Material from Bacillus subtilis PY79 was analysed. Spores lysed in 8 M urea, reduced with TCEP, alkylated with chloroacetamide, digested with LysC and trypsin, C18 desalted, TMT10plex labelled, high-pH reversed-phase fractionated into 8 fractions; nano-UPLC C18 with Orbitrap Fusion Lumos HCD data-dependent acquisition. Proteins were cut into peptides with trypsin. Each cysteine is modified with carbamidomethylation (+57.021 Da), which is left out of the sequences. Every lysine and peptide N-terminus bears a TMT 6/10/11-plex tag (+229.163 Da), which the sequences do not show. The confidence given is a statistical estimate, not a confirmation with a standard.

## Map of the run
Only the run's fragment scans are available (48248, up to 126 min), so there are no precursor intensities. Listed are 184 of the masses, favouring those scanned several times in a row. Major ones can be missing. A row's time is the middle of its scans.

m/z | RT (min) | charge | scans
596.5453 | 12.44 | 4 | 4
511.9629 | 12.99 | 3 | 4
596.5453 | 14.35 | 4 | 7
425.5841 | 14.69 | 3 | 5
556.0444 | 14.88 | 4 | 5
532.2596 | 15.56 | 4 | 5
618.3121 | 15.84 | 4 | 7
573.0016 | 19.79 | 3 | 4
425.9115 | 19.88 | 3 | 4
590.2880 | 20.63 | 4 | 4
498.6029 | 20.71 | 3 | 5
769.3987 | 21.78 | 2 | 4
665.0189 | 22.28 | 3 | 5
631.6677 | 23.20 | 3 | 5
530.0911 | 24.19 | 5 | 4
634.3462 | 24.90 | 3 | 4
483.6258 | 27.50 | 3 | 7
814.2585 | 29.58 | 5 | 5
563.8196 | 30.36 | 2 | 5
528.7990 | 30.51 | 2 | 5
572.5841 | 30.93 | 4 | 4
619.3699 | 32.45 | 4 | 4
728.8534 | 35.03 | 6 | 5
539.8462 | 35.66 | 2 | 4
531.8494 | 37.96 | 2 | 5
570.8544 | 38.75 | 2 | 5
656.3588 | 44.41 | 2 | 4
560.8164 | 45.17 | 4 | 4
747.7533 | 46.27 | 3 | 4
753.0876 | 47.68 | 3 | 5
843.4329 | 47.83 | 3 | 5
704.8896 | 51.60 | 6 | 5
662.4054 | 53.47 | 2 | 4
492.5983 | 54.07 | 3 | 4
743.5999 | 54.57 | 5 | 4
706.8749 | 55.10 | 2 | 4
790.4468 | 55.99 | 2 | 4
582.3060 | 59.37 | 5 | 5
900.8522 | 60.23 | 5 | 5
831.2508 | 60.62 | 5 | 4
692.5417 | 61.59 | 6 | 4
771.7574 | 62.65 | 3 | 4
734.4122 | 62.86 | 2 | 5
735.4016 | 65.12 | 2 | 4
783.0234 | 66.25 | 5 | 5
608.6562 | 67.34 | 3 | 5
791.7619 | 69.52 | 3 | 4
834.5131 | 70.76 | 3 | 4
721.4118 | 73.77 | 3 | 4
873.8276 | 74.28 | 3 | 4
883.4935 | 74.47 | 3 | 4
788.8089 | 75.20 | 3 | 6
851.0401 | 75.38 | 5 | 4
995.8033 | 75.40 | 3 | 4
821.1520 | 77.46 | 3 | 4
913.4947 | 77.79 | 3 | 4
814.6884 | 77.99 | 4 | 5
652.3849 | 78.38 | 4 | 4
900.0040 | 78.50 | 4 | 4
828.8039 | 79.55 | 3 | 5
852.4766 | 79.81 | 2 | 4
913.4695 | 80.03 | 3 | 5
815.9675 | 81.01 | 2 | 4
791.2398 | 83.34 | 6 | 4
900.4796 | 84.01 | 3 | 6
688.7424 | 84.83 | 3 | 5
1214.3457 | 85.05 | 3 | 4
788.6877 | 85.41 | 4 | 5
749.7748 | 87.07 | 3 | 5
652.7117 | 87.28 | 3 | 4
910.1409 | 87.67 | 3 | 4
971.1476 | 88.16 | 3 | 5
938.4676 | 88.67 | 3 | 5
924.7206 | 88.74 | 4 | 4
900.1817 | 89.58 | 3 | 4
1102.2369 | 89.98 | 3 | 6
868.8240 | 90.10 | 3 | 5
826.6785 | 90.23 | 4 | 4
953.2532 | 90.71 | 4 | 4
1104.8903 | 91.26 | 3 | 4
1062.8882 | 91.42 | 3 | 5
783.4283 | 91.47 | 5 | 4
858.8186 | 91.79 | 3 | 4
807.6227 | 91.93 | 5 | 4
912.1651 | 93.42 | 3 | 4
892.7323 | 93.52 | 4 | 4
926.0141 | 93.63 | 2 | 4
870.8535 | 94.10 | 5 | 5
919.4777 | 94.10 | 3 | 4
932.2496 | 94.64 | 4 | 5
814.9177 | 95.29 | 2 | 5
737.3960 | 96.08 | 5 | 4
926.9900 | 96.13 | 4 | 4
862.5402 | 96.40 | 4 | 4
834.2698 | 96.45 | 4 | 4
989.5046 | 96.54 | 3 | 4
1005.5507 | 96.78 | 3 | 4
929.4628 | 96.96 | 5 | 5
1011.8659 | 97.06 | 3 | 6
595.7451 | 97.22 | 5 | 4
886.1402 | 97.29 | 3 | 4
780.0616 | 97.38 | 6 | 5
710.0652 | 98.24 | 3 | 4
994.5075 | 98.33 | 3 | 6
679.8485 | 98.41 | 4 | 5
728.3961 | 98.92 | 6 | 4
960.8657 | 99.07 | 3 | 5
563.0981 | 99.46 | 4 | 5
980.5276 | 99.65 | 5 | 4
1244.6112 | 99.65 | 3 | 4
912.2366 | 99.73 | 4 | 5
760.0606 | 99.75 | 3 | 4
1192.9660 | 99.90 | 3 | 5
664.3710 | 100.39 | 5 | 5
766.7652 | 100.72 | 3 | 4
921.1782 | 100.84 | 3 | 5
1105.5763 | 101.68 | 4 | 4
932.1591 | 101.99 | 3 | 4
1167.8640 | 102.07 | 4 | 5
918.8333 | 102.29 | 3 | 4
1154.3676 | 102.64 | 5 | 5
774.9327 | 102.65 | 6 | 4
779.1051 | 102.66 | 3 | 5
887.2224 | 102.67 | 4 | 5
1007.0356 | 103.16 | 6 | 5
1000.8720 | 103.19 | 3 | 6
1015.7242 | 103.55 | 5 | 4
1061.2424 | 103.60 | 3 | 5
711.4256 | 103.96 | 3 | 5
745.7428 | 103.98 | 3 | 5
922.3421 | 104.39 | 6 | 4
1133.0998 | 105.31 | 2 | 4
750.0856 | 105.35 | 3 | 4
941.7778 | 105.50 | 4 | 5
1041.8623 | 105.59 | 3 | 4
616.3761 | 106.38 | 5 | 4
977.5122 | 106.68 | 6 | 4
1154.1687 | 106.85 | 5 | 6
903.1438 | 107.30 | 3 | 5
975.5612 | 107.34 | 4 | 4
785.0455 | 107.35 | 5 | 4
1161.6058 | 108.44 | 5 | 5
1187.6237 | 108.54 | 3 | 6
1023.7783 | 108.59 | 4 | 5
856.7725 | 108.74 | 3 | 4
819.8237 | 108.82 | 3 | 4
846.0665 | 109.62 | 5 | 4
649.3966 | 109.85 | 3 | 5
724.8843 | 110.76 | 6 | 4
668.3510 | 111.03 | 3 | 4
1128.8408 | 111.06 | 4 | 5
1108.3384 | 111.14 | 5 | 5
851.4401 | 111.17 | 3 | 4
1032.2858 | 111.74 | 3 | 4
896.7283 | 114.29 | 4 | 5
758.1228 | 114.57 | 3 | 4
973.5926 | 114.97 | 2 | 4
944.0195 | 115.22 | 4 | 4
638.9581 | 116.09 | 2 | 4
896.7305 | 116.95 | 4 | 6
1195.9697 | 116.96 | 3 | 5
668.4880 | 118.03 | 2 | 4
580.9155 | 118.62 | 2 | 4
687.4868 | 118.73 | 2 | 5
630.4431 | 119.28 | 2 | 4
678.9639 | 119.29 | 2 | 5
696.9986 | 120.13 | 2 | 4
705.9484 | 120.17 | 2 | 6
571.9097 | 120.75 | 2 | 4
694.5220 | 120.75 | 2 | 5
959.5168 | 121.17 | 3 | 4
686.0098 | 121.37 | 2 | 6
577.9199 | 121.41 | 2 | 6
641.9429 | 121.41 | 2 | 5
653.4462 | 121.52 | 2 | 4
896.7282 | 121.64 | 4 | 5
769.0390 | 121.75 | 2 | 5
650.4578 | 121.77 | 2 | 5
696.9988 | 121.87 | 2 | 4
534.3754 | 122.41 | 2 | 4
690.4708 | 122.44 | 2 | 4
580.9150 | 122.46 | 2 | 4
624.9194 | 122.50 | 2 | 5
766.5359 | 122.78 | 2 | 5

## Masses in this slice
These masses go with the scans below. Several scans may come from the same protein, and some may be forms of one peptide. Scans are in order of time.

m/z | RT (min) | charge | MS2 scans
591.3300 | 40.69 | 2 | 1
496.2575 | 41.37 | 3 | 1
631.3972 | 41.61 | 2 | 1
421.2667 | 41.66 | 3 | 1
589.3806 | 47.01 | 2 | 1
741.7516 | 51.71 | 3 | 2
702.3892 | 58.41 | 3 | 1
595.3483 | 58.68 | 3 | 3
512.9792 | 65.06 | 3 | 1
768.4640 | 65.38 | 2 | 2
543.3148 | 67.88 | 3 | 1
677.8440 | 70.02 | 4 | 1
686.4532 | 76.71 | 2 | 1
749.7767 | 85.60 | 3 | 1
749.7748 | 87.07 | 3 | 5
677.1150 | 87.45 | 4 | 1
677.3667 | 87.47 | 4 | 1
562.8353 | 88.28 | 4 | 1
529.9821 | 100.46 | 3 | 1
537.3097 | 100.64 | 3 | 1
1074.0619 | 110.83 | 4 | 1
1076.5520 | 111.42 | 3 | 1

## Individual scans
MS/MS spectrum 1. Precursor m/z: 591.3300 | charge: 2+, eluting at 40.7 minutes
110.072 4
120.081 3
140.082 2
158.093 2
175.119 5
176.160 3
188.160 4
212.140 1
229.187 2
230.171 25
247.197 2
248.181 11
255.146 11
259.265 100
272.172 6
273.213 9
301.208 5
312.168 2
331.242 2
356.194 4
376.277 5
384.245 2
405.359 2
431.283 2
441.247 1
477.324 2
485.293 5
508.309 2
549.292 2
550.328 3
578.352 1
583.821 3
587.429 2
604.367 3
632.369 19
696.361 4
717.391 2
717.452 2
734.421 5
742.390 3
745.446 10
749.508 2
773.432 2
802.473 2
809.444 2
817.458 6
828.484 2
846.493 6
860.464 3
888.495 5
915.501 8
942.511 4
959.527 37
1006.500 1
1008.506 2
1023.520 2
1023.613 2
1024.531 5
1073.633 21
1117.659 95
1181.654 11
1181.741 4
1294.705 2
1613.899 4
Proposed sequence: AM[+15.9949]TFITPR
Assignment confidence: 90%
Protein: DEAD-box ATP-dependent RNA helicase CshA (cshA, P96614)
Assignments: 175.119 [y1], 272.172 [y2], 734.421 [y6], 301.208 [b1], 549.292 [b3], 696.361 [b4], 809.444 [b5], 158.093 [y1-NH3], 255.146 [y2-NH3], 356.194 [y3-NH3], 717.391 [y6-NH3], 817.458 [y7-CH4SO], 384.245 [b2-CH4SO], 485.293 [b3-CH4SO], 745.446 [b5-CH4SO], 846.493 [b6-CH4SO], 273.213 [a1], 1181.654 [p], 120.081 [immonium F], 230.171 [tag ion]

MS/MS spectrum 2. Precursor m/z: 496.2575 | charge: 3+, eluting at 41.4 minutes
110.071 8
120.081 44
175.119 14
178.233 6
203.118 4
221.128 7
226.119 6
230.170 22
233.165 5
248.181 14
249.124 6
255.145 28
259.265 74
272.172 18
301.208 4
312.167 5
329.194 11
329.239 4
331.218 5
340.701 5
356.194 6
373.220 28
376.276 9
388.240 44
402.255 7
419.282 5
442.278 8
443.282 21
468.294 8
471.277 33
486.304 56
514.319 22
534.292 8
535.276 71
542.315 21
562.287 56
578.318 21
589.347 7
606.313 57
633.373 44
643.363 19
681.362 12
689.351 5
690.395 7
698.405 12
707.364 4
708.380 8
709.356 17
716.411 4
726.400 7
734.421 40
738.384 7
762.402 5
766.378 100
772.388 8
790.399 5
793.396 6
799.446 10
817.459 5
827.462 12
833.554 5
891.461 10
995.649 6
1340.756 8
Against scan 1, the neutral mass is about 305.11 Da heavier. Shared peaks include scan 1's y1, y2 and y6. Moved by the same mass: that scan's b1 to 606.313 (b4 here).
Proposed sequence: TGM[+15.9949]AM[+15.9949]TFITPR
Assignment confidence: 99%
Protein: DEAD-box ATP-dependent RNA helicase CshA (cshA, P96614)
Assignments: 175.119 [y1], 272.172 [y2], 373.220 [y3], 486.304 [y4], 633.373 [y5], 734.421 [y6], 331.218 [b1], 388.240 [b2], 535.276 [b3], 606.313 [b4], 255.145 [y2-NH3], 356.194 [y3-NH3], 468.294 [y4-H2O], 716.411 [y6-H2O], 817.459 [y7-CH4SO], 471.277 [b3-CH4SO], 542.315 [b4-CH4SO], 689.351 [b5-CH4SO], 790.399 [b6-CH4SO], 578.318 [a4], 221.128 [internal-TF-CO], 249.124 [internal-TF], 120.081 [immonium F], 230.170 [tag ion]

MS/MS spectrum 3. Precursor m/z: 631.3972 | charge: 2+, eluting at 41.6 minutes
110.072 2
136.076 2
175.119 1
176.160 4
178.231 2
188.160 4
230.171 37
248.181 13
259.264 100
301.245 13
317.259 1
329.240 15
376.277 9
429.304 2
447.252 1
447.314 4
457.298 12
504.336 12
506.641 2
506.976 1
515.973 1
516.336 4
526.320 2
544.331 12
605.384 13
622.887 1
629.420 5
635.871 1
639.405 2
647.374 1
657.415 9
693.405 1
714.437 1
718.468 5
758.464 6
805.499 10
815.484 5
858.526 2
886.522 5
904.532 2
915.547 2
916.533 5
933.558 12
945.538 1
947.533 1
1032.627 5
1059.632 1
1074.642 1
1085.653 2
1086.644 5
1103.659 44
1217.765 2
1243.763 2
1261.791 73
Proposed sequence: VQSLTGAK
Assignment confidence: 99%
Protein: Malonate-semialdehyde dehydrogenase (iolA, P42412)
Assignments: 376.277 [y1], 447.314 [y2], 504.336 [y3], 605.384 [y4], 718.468 [y5], 805.499 [y6], 933.558 [y7], 329.240 [b1], 457.298 [b2], 544.331 [b3], 657.415 [b4], 758.464 [b5], 815.484 [b6], 886.522 [b7], 915.547 [y7-H2O], 916.533 [y7-NH3], 526.320 [b3-H2O], 639.405 [b4-H2O], 301.245 [a1], 429.304 [a2], 516.336 [a3], 629.420 [a4], 858.526 [a7], 622.887 [p-NH3 2+], 1261.791 [p], 230.171 [tag ion]

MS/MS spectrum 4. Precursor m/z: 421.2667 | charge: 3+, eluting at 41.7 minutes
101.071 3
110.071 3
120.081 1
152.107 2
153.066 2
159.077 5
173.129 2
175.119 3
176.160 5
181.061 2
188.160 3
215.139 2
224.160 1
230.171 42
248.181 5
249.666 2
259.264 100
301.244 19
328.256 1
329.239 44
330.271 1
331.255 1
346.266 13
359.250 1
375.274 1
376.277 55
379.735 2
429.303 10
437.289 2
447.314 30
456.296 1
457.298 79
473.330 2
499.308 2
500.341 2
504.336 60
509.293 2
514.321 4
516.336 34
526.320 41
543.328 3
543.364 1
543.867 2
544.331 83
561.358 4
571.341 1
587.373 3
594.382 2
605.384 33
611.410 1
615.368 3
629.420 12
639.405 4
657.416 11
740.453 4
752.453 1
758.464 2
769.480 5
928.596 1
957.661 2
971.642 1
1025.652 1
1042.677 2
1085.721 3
The same neutral mass as scan 3, at another charge and at about the same time. The peaks in common include that scan's b2, b3, b4, b5, y1, y2, y3 and y4.
Proposed sequence: VQSLTGAK
Assignment confidence: 99%
Protein: Malonate-semialdehyde dehydrogenase (iolA, P42412)
Assignments: 376.277 [y1], 447.314 [y2], 224.160 [y2 2+], 504.336 [y3], 605.384 [y4], 329.239 [b1], 457.298 [b2], 544.331 [b3], 657.416 [b4], 758.464 [b5], 359.250 [y1-NH3], 587.373 [y4-H2O], 526.320 [b3-H2O], 639.405 [b4-H2O], 740.453 [b5-H2O], 301.244 [a1], 429.303 [a2], 516.336 [a3], 629.420 [a4], 159.077 [internal-TG], 215.139 [internal-LT], 101.071 [immonium Q], 230.171 [tag ion]

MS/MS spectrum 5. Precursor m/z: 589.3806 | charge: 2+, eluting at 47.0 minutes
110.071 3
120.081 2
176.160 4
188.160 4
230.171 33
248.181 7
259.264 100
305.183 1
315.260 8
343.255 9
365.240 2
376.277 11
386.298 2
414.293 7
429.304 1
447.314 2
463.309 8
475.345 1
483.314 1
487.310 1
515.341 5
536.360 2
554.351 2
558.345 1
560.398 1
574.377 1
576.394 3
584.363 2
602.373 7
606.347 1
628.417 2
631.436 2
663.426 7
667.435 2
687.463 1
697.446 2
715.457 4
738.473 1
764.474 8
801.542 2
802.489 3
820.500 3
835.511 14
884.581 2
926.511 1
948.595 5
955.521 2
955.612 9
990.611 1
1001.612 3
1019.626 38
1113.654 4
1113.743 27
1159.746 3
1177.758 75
Proposed sequence: LATSLSK
Assignment confidence: 99%
Protein: UDP-N-acetylenolpyruvoylglucosamine reductase (murB, P18579)
Assignments: 376.277 [y1], 463.309 [y2], 576.394 [y3], 663.426 [y4], 764.474 [y5], 835.511 [y6], 343.255 [b1], 414.293 [b2], 515.341 [b3], 602.373 [b4], 715.457 [b5], 802.489 [b6], 584.363 [b4-H2O], 697.446 [b5-H2O], 315.260 [a1], 386.298 [a2], 574.377 [a4], 687.463 [a5], 1177.758 [p], 230.171 [tag ion]

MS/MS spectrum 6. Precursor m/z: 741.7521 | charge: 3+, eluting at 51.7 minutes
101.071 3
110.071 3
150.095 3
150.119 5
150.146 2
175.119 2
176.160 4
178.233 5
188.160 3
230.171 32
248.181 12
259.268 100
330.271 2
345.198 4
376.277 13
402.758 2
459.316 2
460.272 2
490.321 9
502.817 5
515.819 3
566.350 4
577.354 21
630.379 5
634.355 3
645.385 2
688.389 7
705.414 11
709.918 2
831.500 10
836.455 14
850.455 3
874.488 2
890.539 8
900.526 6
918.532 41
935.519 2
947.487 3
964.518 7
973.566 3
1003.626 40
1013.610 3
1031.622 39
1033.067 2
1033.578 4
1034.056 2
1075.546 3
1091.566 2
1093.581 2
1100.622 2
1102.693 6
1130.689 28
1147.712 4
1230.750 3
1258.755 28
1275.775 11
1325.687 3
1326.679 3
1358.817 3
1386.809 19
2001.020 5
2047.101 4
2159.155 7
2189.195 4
Proposed sequence: DKESIVQQMQSNK selected as M+1
Assignment confidence: 99%
Protein: UDP-N-acetylenolpyruvoylglucosamine reductase (murB, P18579)
Assignments: 376.277 [y1], 490.321 [y2], 577.354 [y3], 705.414 [y4], 836.455 [y5], 964.518 [y6], 345.198 [b1], 831.500 [b3], 918.532 [b4], 1031.622 [b5], 1130.689 [b6], 1258.755 [b7], 1386.809 [b8], 688.389 [y4-NH3], 947.487 [y6-NH3], 1075.546 [y7-NH3], 900.526 [b4-H2O], 1013.610 [b5-H2O], 890.539 [a4], 1003.626 [a5], 1102.693 [a6], 1230.750 [a7], 1358.817 [a8], 101.071 [immonium Q], 230.171 [tag ion]

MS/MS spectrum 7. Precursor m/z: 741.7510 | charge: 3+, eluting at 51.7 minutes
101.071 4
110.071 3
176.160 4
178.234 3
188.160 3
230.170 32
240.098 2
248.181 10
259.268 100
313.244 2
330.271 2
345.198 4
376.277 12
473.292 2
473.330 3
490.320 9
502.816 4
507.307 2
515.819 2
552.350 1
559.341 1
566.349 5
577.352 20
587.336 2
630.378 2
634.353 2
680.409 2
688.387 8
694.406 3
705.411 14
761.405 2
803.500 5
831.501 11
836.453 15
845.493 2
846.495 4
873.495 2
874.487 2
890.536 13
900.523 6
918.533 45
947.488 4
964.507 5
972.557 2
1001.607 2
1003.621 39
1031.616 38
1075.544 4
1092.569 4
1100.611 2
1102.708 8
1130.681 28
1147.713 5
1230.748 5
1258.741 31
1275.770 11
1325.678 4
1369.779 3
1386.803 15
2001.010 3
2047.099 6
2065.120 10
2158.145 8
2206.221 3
Proposed sequence: DKESIVQQMQSNK selected as M+1
Assignment confidence: 99%
Protein: UDP-N-acetylenolpyruvoylglucosamine reductase (murB, P18579)
Assignments: 376.277 [y1], 490.320 [y2], 577.352 [y3], 705.411 [y4], 836.453 [y5], 964.507 [y6], 1092.569 [y7], 345.198 [b1], 831.501 [b3], 918.533 [b4], 1031.616 [b5], 1130.681 [b6], 1258.741 [b7], 1386.803 [b8], 473.292 [y2-NH3], 559.341 [y3-H2O], 688.387 [y4-NH3], 947.488 [y6-NH3], 1075.544 [y7-NH3], 900.523 [b4-H2O], 507.307 [b5-H2O 2+], 1369.779 [b8-NH3], 803.500 [a3], 890.536 [a4], 1003.621 [a5], 1230.748 [a7], 101.071 [immonium Q], 230.170 [tag ion]

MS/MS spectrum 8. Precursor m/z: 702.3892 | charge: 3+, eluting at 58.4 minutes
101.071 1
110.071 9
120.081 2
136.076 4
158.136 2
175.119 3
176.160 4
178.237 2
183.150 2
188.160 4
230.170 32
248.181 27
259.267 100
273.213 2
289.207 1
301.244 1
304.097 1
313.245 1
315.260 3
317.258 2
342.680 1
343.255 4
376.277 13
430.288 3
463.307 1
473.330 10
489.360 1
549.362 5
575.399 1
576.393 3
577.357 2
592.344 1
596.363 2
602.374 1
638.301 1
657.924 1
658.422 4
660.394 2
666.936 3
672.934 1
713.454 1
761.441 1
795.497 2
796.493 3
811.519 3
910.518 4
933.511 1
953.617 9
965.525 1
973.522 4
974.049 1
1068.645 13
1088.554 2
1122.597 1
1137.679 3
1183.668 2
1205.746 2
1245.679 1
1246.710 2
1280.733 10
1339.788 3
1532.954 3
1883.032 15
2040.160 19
Proposed sequence: LSFM[+15.9949]TPN[+0.9840]DKGYK
Assignment confidence: 99%
Protein: Ribosome protection protein VmlR (vmlR, P39115)
Assignments: 376.277 [y1], 596.363 [y3], 953.617 [y4], 1068.645 [y5], 1183.668 [y6], 592.344 [y6 2+], 1280.733 [y7], 343.255 [b1], 430.288 [b2], 577.357 [b3], 660.394 [b4-CH4SO], 761.441 [b5-CH4SO], 973.522 [b7-CH4SO], 1088.554 [b8-CH4SO], 315.260 [a1], 549.362 [a3], 120.081 [immonium F], 136.076 [immonium Y], 230.170 [tag ion]

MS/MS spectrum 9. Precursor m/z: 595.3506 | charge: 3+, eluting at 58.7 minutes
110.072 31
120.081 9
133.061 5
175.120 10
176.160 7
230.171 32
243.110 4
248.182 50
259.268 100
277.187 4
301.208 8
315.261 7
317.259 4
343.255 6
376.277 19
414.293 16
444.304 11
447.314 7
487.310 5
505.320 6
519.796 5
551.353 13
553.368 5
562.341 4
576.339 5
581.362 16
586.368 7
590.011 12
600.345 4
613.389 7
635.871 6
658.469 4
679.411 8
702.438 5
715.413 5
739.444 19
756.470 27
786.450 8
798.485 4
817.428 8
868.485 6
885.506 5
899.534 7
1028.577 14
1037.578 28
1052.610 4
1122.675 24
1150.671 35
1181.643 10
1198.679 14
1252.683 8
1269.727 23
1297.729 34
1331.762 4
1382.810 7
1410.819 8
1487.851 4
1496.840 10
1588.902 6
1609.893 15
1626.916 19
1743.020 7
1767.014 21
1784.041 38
Proposed sequence: RRVDELAEALNLR
Assignment confidence: 99%
Protein: DEAD-box ATP-dependent RNA helicase CshA (cshA, P96614)
Assignments: 175.120 [y1], 586.368 [y5], 715.413 [y6], 786.450 [y7], 899.534 [y8], 1028.577 [y9], 756.470 [b4], 885.506 [b5], 1198.679 [b8], 1269.727 [b9], 1382.810 [b10], 1496.840 [b11], 739.444 [b4-NH3], 868.485 [b5-NH3], 1052.610 [b7-NH3], 1181.643 [b8-NH3], 1252.683 [b9-NH3], 1784.041 [p], 230.171 [tag ion]

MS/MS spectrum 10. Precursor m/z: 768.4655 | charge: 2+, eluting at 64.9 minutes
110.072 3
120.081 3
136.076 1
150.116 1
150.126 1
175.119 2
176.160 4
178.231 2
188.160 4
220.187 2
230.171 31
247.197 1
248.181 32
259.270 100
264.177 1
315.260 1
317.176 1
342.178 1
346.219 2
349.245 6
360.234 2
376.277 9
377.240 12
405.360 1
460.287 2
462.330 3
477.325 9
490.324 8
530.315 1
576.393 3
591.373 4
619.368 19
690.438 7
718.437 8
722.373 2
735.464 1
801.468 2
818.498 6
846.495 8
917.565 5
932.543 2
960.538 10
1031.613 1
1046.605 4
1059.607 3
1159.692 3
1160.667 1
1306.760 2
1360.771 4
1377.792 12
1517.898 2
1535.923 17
Proposed sequence: FLEVQNVTK
Assignment confidence: 99%
Protein: Ribosome protection protein VmlR (vmlR, P39115)
Assignments: 376.277 [y1], 477.325 [y2], 576.393 [y3], 690.438 [y4], 818.498 [y5], 917.565 [y6], 1046.605 [y7], 1159.692 [y8], 377.240 [b1], 490.324 [b2], 619.368 [b3], 718.437 [b4], 846.495 [b5], 960.538 [b6], 1059.607 [b7], 801.468 [y5-NH3], 349.245 [a1], 462.330 [a2], 591.373 [a3], 932.543 [a6], 1031.613 [a7], 1535.923 [p], 342.178 [internal-VQN], 120.081 [immonium F], 230.171 [tag ion]

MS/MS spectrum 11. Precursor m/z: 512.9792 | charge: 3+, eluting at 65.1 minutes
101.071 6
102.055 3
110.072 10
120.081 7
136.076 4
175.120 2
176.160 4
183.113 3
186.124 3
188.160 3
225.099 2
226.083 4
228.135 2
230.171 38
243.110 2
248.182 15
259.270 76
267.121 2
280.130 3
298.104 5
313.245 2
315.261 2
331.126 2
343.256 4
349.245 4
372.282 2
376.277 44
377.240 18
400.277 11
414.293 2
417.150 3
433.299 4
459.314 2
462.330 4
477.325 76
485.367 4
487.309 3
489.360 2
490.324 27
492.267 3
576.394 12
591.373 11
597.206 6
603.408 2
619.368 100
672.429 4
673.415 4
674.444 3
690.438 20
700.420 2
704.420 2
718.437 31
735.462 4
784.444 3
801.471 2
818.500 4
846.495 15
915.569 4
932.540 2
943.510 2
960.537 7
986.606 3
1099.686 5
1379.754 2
Proposed sequence: FLEVQNVTK selected as M+1
Assignment confidence: 99%
Protein: Ribosome protection protein VmlR (vmlR, P39115)
Assignments: 376.277 [y1], 477.325 [y2], 576.394 [y3], 690.438 [y4], 818.500 [y5], 377.240 [b1], 490.324 [b2], 619.368 [b3], 718.437 [b4], 846.495 [b5], 960.537 [b6], 459.314 [y2-H2O], 672.429 [y4-H2O], 673.415 [y4-NH3], 801.471 [y5-NH3], 700.420 [b4-H2O], 943.510 [b6-NH3], 349.245 [a1], 462.330 [a2], 591.373 [a3], 932.540 [a6], 228.135 [internal-VQ], 243.110 [internal-QN], 101.071 [immonium Q], 102.055 [immonium E], 120.081 [immonium F], 230.171 [tag ion]

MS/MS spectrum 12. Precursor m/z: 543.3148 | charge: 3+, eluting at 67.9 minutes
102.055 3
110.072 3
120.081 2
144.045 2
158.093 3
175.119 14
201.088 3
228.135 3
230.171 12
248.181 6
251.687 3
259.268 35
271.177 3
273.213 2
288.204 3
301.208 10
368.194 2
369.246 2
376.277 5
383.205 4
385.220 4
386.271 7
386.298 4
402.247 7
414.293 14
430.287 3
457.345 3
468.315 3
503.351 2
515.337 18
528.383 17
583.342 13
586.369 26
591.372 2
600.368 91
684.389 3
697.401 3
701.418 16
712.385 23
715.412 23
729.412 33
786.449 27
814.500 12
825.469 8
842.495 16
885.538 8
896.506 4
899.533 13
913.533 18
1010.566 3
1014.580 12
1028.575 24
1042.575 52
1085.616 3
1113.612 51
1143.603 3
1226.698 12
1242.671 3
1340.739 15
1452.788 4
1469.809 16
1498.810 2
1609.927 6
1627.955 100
Compared with scan 9, the neutral mass is about 156.11 Da lighter. Recurring here: that scan's y1, y5, y6, y7, y8 and y9. Shifted by that mass: that scan's b4 to 600.368 (b3 here), b5 to 729.412 (b4 here), b8 to 1042.575 (b7 here), b9 to 1113.612 (b8 here), b10 to 1226.698 (b9 here).
Proposed sequence: RVDELAEALNLR
Assignment confidence: 99%
Protein: DEAD-box ATP-dependent RNA helicase CshA (cshA, P96614)
Assignments: 175.119 [y1], 288.204 [y2], 402.247 [y3], 586.369 [y5], 715.412 [y6], 786.449 [y7], 899.533 [y8], 1028.575 [y9], 1143.603 [y10], 1242.671 [y11], 386.271 [b1], 600.368 [b3], 729.412 [b4], 842.495 [b5], 913.533 [b6], 1042.575 [b7], 1113.612 [b8], 1226.698 [b9], 1340.739 [b10], 158.093 [y1-NH3], 271.177 [y2-NH3], 385.220 [y3-NH3], 697.401 [y6-H2O], 1010.566 [y9-H2O], 468.315 [b2-NH3], 583.342 [b3-NH3], 712.385 [b4-NH3], 825.469 [b5-NH3], 896.506 [b6-NH3], 457.345 [a2], 701.418 [a4], 814.500 [a5], 885.538 [a6], 1014.580 [a7], 1085.616 [a8], 201.088 [internal-AE], 228.135 [internal-LN], 102.055 [immonium E], 230.171 [tag ion]

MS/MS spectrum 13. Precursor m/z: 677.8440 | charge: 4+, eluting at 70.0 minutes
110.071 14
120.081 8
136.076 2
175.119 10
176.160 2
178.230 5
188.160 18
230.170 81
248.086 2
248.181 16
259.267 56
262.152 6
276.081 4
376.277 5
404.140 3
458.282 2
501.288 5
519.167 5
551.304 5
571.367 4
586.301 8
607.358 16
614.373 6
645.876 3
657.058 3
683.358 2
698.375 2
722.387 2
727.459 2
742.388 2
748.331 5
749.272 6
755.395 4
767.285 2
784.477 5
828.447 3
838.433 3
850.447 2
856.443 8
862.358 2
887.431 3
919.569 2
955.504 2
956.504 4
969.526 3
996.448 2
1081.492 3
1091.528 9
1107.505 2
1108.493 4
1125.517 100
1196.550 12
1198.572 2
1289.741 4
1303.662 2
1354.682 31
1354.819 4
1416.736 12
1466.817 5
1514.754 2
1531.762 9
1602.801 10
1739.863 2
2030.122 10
Proposed sequence: SSFFGTLHAN[+0.9840]GKDSVDFYTR
Assignment confidence: 90%
Protein: Malonate-semialdehyde dehydrogenase (iolA, P42412)
Assignments: 175.119 [y1], 586.301 [y4], 887.431 [y7], 1416.736 [y10], 1531.762 [y11], 1602.801 [y12], 1739.863 [y13], 551.304 [b3], 698.375 [b4], 755.395 [b5], 856.443 [b6], 969.526 [b7], 838.433 [b6-H2O], 828.447 [a6], 110.071 [immonium H], 120.081 [immonium F], 136.076 [immonium Y], 230.170 [tag ion]

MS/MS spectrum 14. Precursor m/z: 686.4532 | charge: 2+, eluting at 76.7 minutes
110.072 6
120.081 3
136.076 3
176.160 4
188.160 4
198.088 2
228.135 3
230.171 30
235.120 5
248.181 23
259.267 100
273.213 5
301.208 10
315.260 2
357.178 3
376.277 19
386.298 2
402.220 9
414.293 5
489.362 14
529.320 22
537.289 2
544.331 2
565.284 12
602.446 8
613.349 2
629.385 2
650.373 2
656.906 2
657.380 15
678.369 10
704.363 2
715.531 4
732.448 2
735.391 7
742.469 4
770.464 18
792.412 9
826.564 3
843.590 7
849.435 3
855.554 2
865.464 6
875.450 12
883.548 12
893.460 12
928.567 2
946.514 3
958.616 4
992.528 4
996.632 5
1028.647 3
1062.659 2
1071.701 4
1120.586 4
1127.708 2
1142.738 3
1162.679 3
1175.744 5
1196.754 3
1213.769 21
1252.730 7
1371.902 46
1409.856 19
Proposed sequence: ALDQLILK
Assignment confidence: 99%
Protein: Formate-dependent phosphoribosylglycinamide formyltransferase (purT, P39771)
Assignments: 376.277 [y1], 489.362 [y2], 602.446 [y3], 715.531 [y4], 843.590 [y5], 958.616 [y6], 1071.701 [y7], 301.208 [b1], 414.293 [b2], 529.320 [b3], 657.380 [b4], 770.464 [b5], 883.548 [b6], 996.632 [b7], 826.564 [y5-NH3], 273.213 [a1], 386.298 [a2], 629.385 [a4], 742.469 [a5], 855.554 [a6], 1371.902 [p], 357.178 [internal-LDQ], 230.171 [tag ion]

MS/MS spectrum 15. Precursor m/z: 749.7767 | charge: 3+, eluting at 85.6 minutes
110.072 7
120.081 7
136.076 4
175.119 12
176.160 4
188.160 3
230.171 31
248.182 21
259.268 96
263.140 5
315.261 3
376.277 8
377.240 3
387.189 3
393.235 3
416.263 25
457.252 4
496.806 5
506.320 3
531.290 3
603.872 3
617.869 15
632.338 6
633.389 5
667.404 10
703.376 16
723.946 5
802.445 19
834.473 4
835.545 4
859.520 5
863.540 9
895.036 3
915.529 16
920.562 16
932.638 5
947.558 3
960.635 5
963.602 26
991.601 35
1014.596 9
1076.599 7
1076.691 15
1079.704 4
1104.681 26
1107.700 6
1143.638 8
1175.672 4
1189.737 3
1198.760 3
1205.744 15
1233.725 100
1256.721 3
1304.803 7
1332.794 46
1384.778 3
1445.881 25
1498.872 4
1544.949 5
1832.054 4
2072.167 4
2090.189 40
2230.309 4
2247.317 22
Proposed sequence: FKEGAIEVLVATDVAAR
Assignment confidence: 99%
Protein: DEAD-box ATP-dependent RNA helicase CshA (cshA, P96614)
Assignments: 175.119 [y1], 416.263 [y4], 531.290 [y5], 632.338 [y6], 703.376 [y7], 802.445 [y8], 915.529 [y9], 1014.596 [y10], 1143.638 [y11], 1256.721 [y12], 1384.778 [y14], 377.240 [b1], 863.540 [b3], 920.562 [b4], 991.601 [b5], 1104.681 [b6], 1233.725 [b7], 1332.794 [b8], 1445.881 [b9], 1544.949 [b10], 1832.054 [b13], 835.545 [a3], 963.602 [a5], 1076.691 [a6], 1304.803 [a8], 2247.317 [p], 387.189 [internal-VATD], 120.081 [immonium F], 230.171 [tag ion]

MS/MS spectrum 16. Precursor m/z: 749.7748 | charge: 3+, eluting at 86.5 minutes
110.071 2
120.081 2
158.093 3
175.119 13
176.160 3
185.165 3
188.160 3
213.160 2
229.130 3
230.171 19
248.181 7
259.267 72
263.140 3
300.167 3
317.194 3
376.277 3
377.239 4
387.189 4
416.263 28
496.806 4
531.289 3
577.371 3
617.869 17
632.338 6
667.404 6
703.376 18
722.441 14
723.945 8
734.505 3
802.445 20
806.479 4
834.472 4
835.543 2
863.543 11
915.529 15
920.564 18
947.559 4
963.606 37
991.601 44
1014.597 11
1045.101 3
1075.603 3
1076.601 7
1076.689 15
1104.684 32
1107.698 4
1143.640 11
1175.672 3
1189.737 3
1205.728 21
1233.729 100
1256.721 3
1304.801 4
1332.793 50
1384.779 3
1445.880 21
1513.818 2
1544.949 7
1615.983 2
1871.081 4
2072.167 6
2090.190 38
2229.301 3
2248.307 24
Same precursor as scan 15. Shared peaks include scan 15's y6, y7, y8, y9, y10, y11, y12 and y14.
Proposed sequence: FKEGAIEVLVATDVAAR
Assignment confidence: 99%
Protein: DEAD-box ATP-dependent RNA helicase CshA (cshA, P96614)
Assignments: 175.119 [y1], 317.194 [y3], 416.263 [y4], 531.289 [y5], 632.338 [y6], 703.376 [y7], 802.445 [y8], 915.529 [y9], 1014.597 [y10], 1143.640 [y11], 1256.721 [y12], 1384.779 [y14], 1513.818 [y15], 1871.081 [y16], 377.239 [b1], 734.505 [b2], 863.543 [b3], 920.564 [b4], 991.601 [b5], 1104.684 [b6], 1233.729 [b7], 1332.793 [b8], 1445.880 [b9], 1544.949 [b10], 1615.983 [b11], 158.093 [y1-NH3], 229.130 [y2-NH3], 300.167 [y3-NH3], 835.543 [a3], 963.606 [a5], 1076.689 [a6], 1205.728 [a7], 1304.801 [a8], 185.165 [internal-VL-CO], 213.160 [internal-VL], 387.189 [internal-VATD], 120.081 [immonium F], 230.171 [tag ion]

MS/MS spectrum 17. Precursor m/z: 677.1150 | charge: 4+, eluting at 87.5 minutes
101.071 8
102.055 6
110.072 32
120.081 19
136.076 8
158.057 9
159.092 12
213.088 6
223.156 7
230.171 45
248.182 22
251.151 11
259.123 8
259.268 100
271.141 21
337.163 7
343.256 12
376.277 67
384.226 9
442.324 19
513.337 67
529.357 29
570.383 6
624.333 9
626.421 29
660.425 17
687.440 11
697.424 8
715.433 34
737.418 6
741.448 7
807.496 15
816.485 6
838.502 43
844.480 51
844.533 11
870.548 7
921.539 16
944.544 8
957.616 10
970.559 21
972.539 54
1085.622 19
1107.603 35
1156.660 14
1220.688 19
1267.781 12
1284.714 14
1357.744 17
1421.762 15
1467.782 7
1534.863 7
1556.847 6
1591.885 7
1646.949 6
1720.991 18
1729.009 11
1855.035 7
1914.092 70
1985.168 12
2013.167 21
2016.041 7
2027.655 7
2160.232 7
Proposed sequence: IVSWEQIAQHLGEM[+15.9949]PDLHK
Assignment confidence: 99%
Protein: 3-phytase (phy, P42094)
Assignments: 376.277 [y1], 513.337 [y2], 626.421 [y3], 741.448 [y4], 838.502 [y5], 343.256 [b1], 442.324 [b2], 529.357 [b3], 715.433 [b4], 844.480 [b5], 972.539 [b6], 1085.622 [b7], 1156.660 [b8], 1284.714 [b9], 1534.863 [b11], 1591.885 [b12], 921.539 [y6-CH4SO], 1107.603 [y8-CH4SO], 1220.688 [y9-CH4SO], 1357.744 [y10-CH4SO], 1556.847 [y12-CH4SO], 697.424 [b4-H2O], 2016.041 [b16-CH4SO], 687.440 [a4], 816.485 [a5], 944.544 [a6], 213.088 [internal-PD], 223.156 [internal-HL-CO], 251.151 [internal-HL], 337.163 [internal-AQH], 101.071 [immonium Q], 102.055 [immonium E], 110.072 [immonium H], 159.092 [immonium W], 230.171 [tag ion]

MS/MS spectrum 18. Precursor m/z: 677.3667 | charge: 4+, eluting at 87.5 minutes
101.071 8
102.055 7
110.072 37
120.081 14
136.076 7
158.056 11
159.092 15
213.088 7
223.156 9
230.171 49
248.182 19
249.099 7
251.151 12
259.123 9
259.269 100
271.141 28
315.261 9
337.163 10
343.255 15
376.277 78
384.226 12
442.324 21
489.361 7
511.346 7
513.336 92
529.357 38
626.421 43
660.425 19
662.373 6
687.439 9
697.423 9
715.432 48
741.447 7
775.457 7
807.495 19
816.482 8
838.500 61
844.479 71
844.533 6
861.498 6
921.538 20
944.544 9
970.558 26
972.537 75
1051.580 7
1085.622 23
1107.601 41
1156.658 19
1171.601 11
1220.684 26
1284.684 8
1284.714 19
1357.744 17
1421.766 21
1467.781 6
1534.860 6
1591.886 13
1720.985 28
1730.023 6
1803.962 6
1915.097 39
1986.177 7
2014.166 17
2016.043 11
Proposed sequence: IVSWEQIAQHLGEM[+15.9949]PDLHK selected as M+1
Assignment confidence: 99%
Protein: 3-phytase (phy, P42094)
Assignments: 376.277 [y1], 513.336 [y2], 626.421 [y3], 741.447 [y4], 838.500 [y5], 1171.601 [y8], 1284.684 [y9], 343.255 [b1], 442.324 [b2], 529.357 [b3], 715.432 [b4], 844.479 [b5], 972.537 [b6], 1085.622 [b7], 1156.658 [b8], 1284.714 [b9], 1421.766 [b10], 1534.860 [b11], 1591.886 [b12], 921.538 [y6-CH4SO], 1107.601 [y8-CH4SO], 1220.684 [y9-CH4SO], 1357.744 [y10-CH4SO], 511.346 [b3-H2O], 697.423 [b4-H2O], 1803.962 [b14-CH4SO], 2016.043 [b16-CH4SO], 315.261 [a1], 687.439 [a4], 816.482 [a5], 944.544 [a6], 213.088 [internal-PD], 223.156 [internal-HL-CO], 251.151 [internal-HL], 337.163 [internal-AQH], 101.071 [immonium Q], 102.055 [immonium E], 110.072 [immonium H], 159.092 [immonium W], 230.171 [tag ion]

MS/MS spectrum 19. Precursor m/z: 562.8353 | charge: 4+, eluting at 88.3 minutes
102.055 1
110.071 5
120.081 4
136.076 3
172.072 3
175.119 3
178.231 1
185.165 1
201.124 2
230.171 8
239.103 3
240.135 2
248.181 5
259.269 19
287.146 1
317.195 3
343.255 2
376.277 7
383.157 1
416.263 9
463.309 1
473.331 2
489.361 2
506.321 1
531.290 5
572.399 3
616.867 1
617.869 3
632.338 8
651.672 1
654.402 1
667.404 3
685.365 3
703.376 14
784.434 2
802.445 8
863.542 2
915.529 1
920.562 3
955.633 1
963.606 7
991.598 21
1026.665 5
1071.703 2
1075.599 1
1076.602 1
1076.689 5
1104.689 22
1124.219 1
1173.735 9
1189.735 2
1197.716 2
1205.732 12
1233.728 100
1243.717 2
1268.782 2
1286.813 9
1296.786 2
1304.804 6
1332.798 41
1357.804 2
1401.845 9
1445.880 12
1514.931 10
Proposed sequence: FKEGAIEVLVATDVAAR selected as M+1
Assignment confidence: 99%
Protein: DEAD-box ATP-dependent RNA helicase CshA (cshA, P96614)
Assignments: 175.119 [y1], 317.195 [y3], 416.263 [y4], 531.290 [y5], 632.338 [y6], 703.376 [y7], 802.445 [y8], 915.529 [y9], 863.542 [b3], 920.562 [b4], 991.598 [b5], 1104.689 [b6], 1233.728 [b7], 1332.798 [b8], 1445.880 [b9], 685.365 [y7-H2O], 784.434 [y8-H2O], 963.606 [a5], 1076.689 [a6], 1205.732 [a7], 1304.804 [a8], 102.055 [immonium E], 120.081 [immonium F], 230.171 [tag ion]

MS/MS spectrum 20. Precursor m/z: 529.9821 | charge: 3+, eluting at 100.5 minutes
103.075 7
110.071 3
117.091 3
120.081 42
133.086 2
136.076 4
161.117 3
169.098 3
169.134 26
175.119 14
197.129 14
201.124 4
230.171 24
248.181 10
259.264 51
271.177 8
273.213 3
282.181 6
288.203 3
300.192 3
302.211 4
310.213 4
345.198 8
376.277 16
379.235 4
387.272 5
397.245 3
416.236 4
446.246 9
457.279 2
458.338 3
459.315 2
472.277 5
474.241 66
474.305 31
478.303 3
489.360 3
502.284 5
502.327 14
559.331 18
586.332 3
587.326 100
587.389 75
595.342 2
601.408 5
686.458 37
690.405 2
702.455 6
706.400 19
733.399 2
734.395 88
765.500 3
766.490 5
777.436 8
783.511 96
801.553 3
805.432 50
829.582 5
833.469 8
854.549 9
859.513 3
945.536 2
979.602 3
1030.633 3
Proposed sequence: DEIFAPVLSVIR
Assignment confidence: 99%
Protein: Malonate-semialdehyde dehydrogenase (iolA, P42412)
Assignments: 175.119 [y1], 288.203 [y2], 387.272 [y3], 474.305 [y4], 587.389 [y5], 686.458 [y6], 783.511 [y7], 854.549 [y8], 345.198 [b1], 474.241 [b2], 587.326 [b3], 734.395 [b4], 805.432 [b5], 271.177 [y2-NH3], 457.279 [y4-NH3], 765.500 [y7-H2O], 766.490 [y7-NH3], 446.246 [a2], 559.331 [a3], 706.400 [a4], 777.436 [a5], 169.098 [internal-AP], 169.134 [internal-PV-CO], 197.129 [internal-PV], 201.124 [internal-LS], 282.181 [internal-VLS-H2O], 300.192 [internal-VLS], 310.213 [internal-PVL], 397.245 [internal-PVLS], 120.081 [immonium F], 230.171 [tag ion]

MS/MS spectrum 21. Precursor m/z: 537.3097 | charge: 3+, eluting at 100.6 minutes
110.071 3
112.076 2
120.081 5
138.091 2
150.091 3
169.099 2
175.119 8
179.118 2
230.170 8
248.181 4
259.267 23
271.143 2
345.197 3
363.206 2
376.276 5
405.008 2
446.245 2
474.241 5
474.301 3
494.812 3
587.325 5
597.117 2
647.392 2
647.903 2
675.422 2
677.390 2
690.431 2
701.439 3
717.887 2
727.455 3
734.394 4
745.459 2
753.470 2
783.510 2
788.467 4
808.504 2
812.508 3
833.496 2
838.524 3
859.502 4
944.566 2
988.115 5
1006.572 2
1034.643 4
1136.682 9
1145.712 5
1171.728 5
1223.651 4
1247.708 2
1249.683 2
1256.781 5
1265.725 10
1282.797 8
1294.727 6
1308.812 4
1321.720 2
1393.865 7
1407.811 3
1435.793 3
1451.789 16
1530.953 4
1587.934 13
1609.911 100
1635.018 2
Proposed sequence: no reliable match

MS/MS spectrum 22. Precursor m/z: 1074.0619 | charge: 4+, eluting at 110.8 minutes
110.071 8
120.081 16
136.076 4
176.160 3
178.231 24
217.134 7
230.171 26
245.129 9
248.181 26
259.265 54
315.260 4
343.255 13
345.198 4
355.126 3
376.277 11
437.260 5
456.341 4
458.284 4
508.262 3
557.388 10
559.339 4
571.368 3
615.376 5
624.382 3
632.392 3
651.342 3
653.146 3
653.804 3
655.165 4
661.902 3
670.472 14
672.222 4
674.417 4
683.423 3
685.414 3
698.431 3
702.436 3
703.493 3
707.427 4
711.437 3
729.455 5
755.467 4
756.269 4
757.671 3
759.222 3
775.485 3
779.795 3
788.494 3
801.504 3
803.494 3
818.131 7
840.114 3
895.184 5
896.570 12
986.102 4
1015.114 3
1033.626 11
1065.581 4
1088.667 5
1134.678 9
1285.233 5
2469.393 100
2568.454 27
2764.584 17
Proposed sequence: no reliable match

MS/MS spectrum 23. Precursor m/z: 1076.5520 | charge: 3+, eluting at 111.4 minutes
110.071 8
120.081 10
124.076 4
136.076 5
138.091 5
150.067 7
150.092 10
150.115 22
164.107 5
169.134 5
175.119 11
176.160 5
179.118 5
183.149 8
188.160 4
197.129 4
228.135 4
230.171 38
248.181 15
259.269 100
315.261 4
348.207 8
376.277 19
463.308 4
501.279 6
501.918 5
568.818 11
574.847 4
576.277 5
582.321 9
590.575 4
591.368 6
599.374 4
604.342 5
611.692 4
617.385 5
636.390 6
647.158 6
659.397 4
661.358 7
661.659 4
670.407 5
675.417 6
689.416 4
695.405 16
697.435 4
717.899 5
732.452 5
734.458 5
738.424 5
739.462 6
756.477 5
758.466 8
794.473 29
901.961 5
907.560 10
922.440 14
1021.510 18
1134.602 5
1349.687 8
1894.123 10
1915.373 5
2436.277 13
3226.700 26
Proposed sequence: NHTIVLNDANLEDTVTNIVGAAFGSAGER
Assignment confidence: 99%
Protein: Malonate-semialdehyde dehydrogenase (iolA, P42412)
Assignments: 175.119 [y1], 576.277 [y6], 922.440 [y10], 1021.510 [y11], 1134.602 [y12], 1349.687 [y14], 582.321 [b3], 695.405 [b4], 348.207 [b4 2+], 794.473 [b5], 907.560 [b6], 568.818 [b8 2+], 604.342 [b9 2+], 661.358 [b10 2+], 717.899 [b11 2+], 228.135 [internal-VGA], 110.071 [immonium H], 120.081 [immonium F], 230.171 [tag ion]

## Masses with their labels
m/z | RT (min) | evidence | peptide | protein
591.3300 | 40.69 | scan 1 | AM[+15.9949]TFITPR | cshA
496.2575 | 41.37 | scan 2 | TGM[+15.9949]AM[+15.9949]TFITPR | cshA
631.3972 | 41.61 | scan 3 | VQSLTGAK | iolA
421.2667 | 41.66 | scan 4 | VQSLTGAK | iolA
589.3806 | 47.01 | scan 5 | LATSLSK | murB
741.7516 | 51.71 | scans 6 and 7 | DKESIVQQMQSNK selected as M+1 | murB
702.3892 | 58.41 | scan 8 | LSFM[+15.9949]TPN[+0.9840]DKGYK | vmlR
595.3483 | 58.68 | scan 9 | RRVDELAEALNLR | cshA
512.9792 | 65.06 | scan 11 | FLEVQNVTK selected as M+1 | vmlR
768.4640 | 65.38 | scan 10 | FLEVQNVTK | vmlR
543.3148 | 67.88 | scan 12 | RVDELAEALNLR | cshA
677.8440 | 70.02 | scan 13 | SSFFGTLHAN[+0.9840]GKDSVDFYTR | iolA
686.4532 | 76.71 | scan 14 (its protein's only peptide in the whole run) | ALDQLILK | purT (rests on one peptide)
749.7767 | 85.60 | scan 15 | FKEGAIEVLVATDVAAR | cshA
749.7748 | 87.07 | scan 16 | FKEGAIEVLVATDVAAR | cshA
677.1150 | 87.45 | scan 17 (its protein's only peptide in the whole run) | IVSWEQIAQHLGEM[+15.9949]PDLHK | phy (rests on one peptide)
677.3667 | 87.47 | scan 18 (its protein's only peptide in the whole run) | IVSWEQIAQHLGEM[+15.9949]PDLHK selected as M+1 | phy (rests on one peptide)
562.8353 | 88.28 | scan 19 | FKEGAIEVLVATDVAAR selected as M+1 | cshA
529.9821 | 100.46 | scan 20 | DEIFAPVLSVIR | iolA
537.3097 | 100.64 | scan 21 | unlabelled | -
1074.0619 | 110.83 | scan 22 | unlabelled | -
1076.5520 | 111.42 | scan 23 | NHTIVLNDANLEDTVTNIVGAAFGSAGER | iolA

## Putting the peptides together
- Scans 1, 2, 9, 12, 15, 16 and 19: 5 peptides of DEAD-box ATP-dependent RNA helicase CshA (cshA, P96614). These scans cover residues 252-264, 287-303 and 338-348 of its 494 residues.
- Scans 3, 4, 13, 20 and 23: 4 peptides of Malonate-semialdehyde dehydrogenase (iolA, P42412). These scans cover residues 247-283, 381-392 and 454-473 of its 487 residues.
- Scans 5, 6 and 7: 2 peptides of UDP-N-acetylenolpyruvoylglucosamine reductase (murB, P18579). These scans cover residues 108-114 and 197-209 of its 303 residues.
- Scans 8, 10 and 11: 2 peptides of Ribosome protection protein VmlR (vmlR, P39115). These scans cover residues 291-299 and 513-524 of its 547 residues.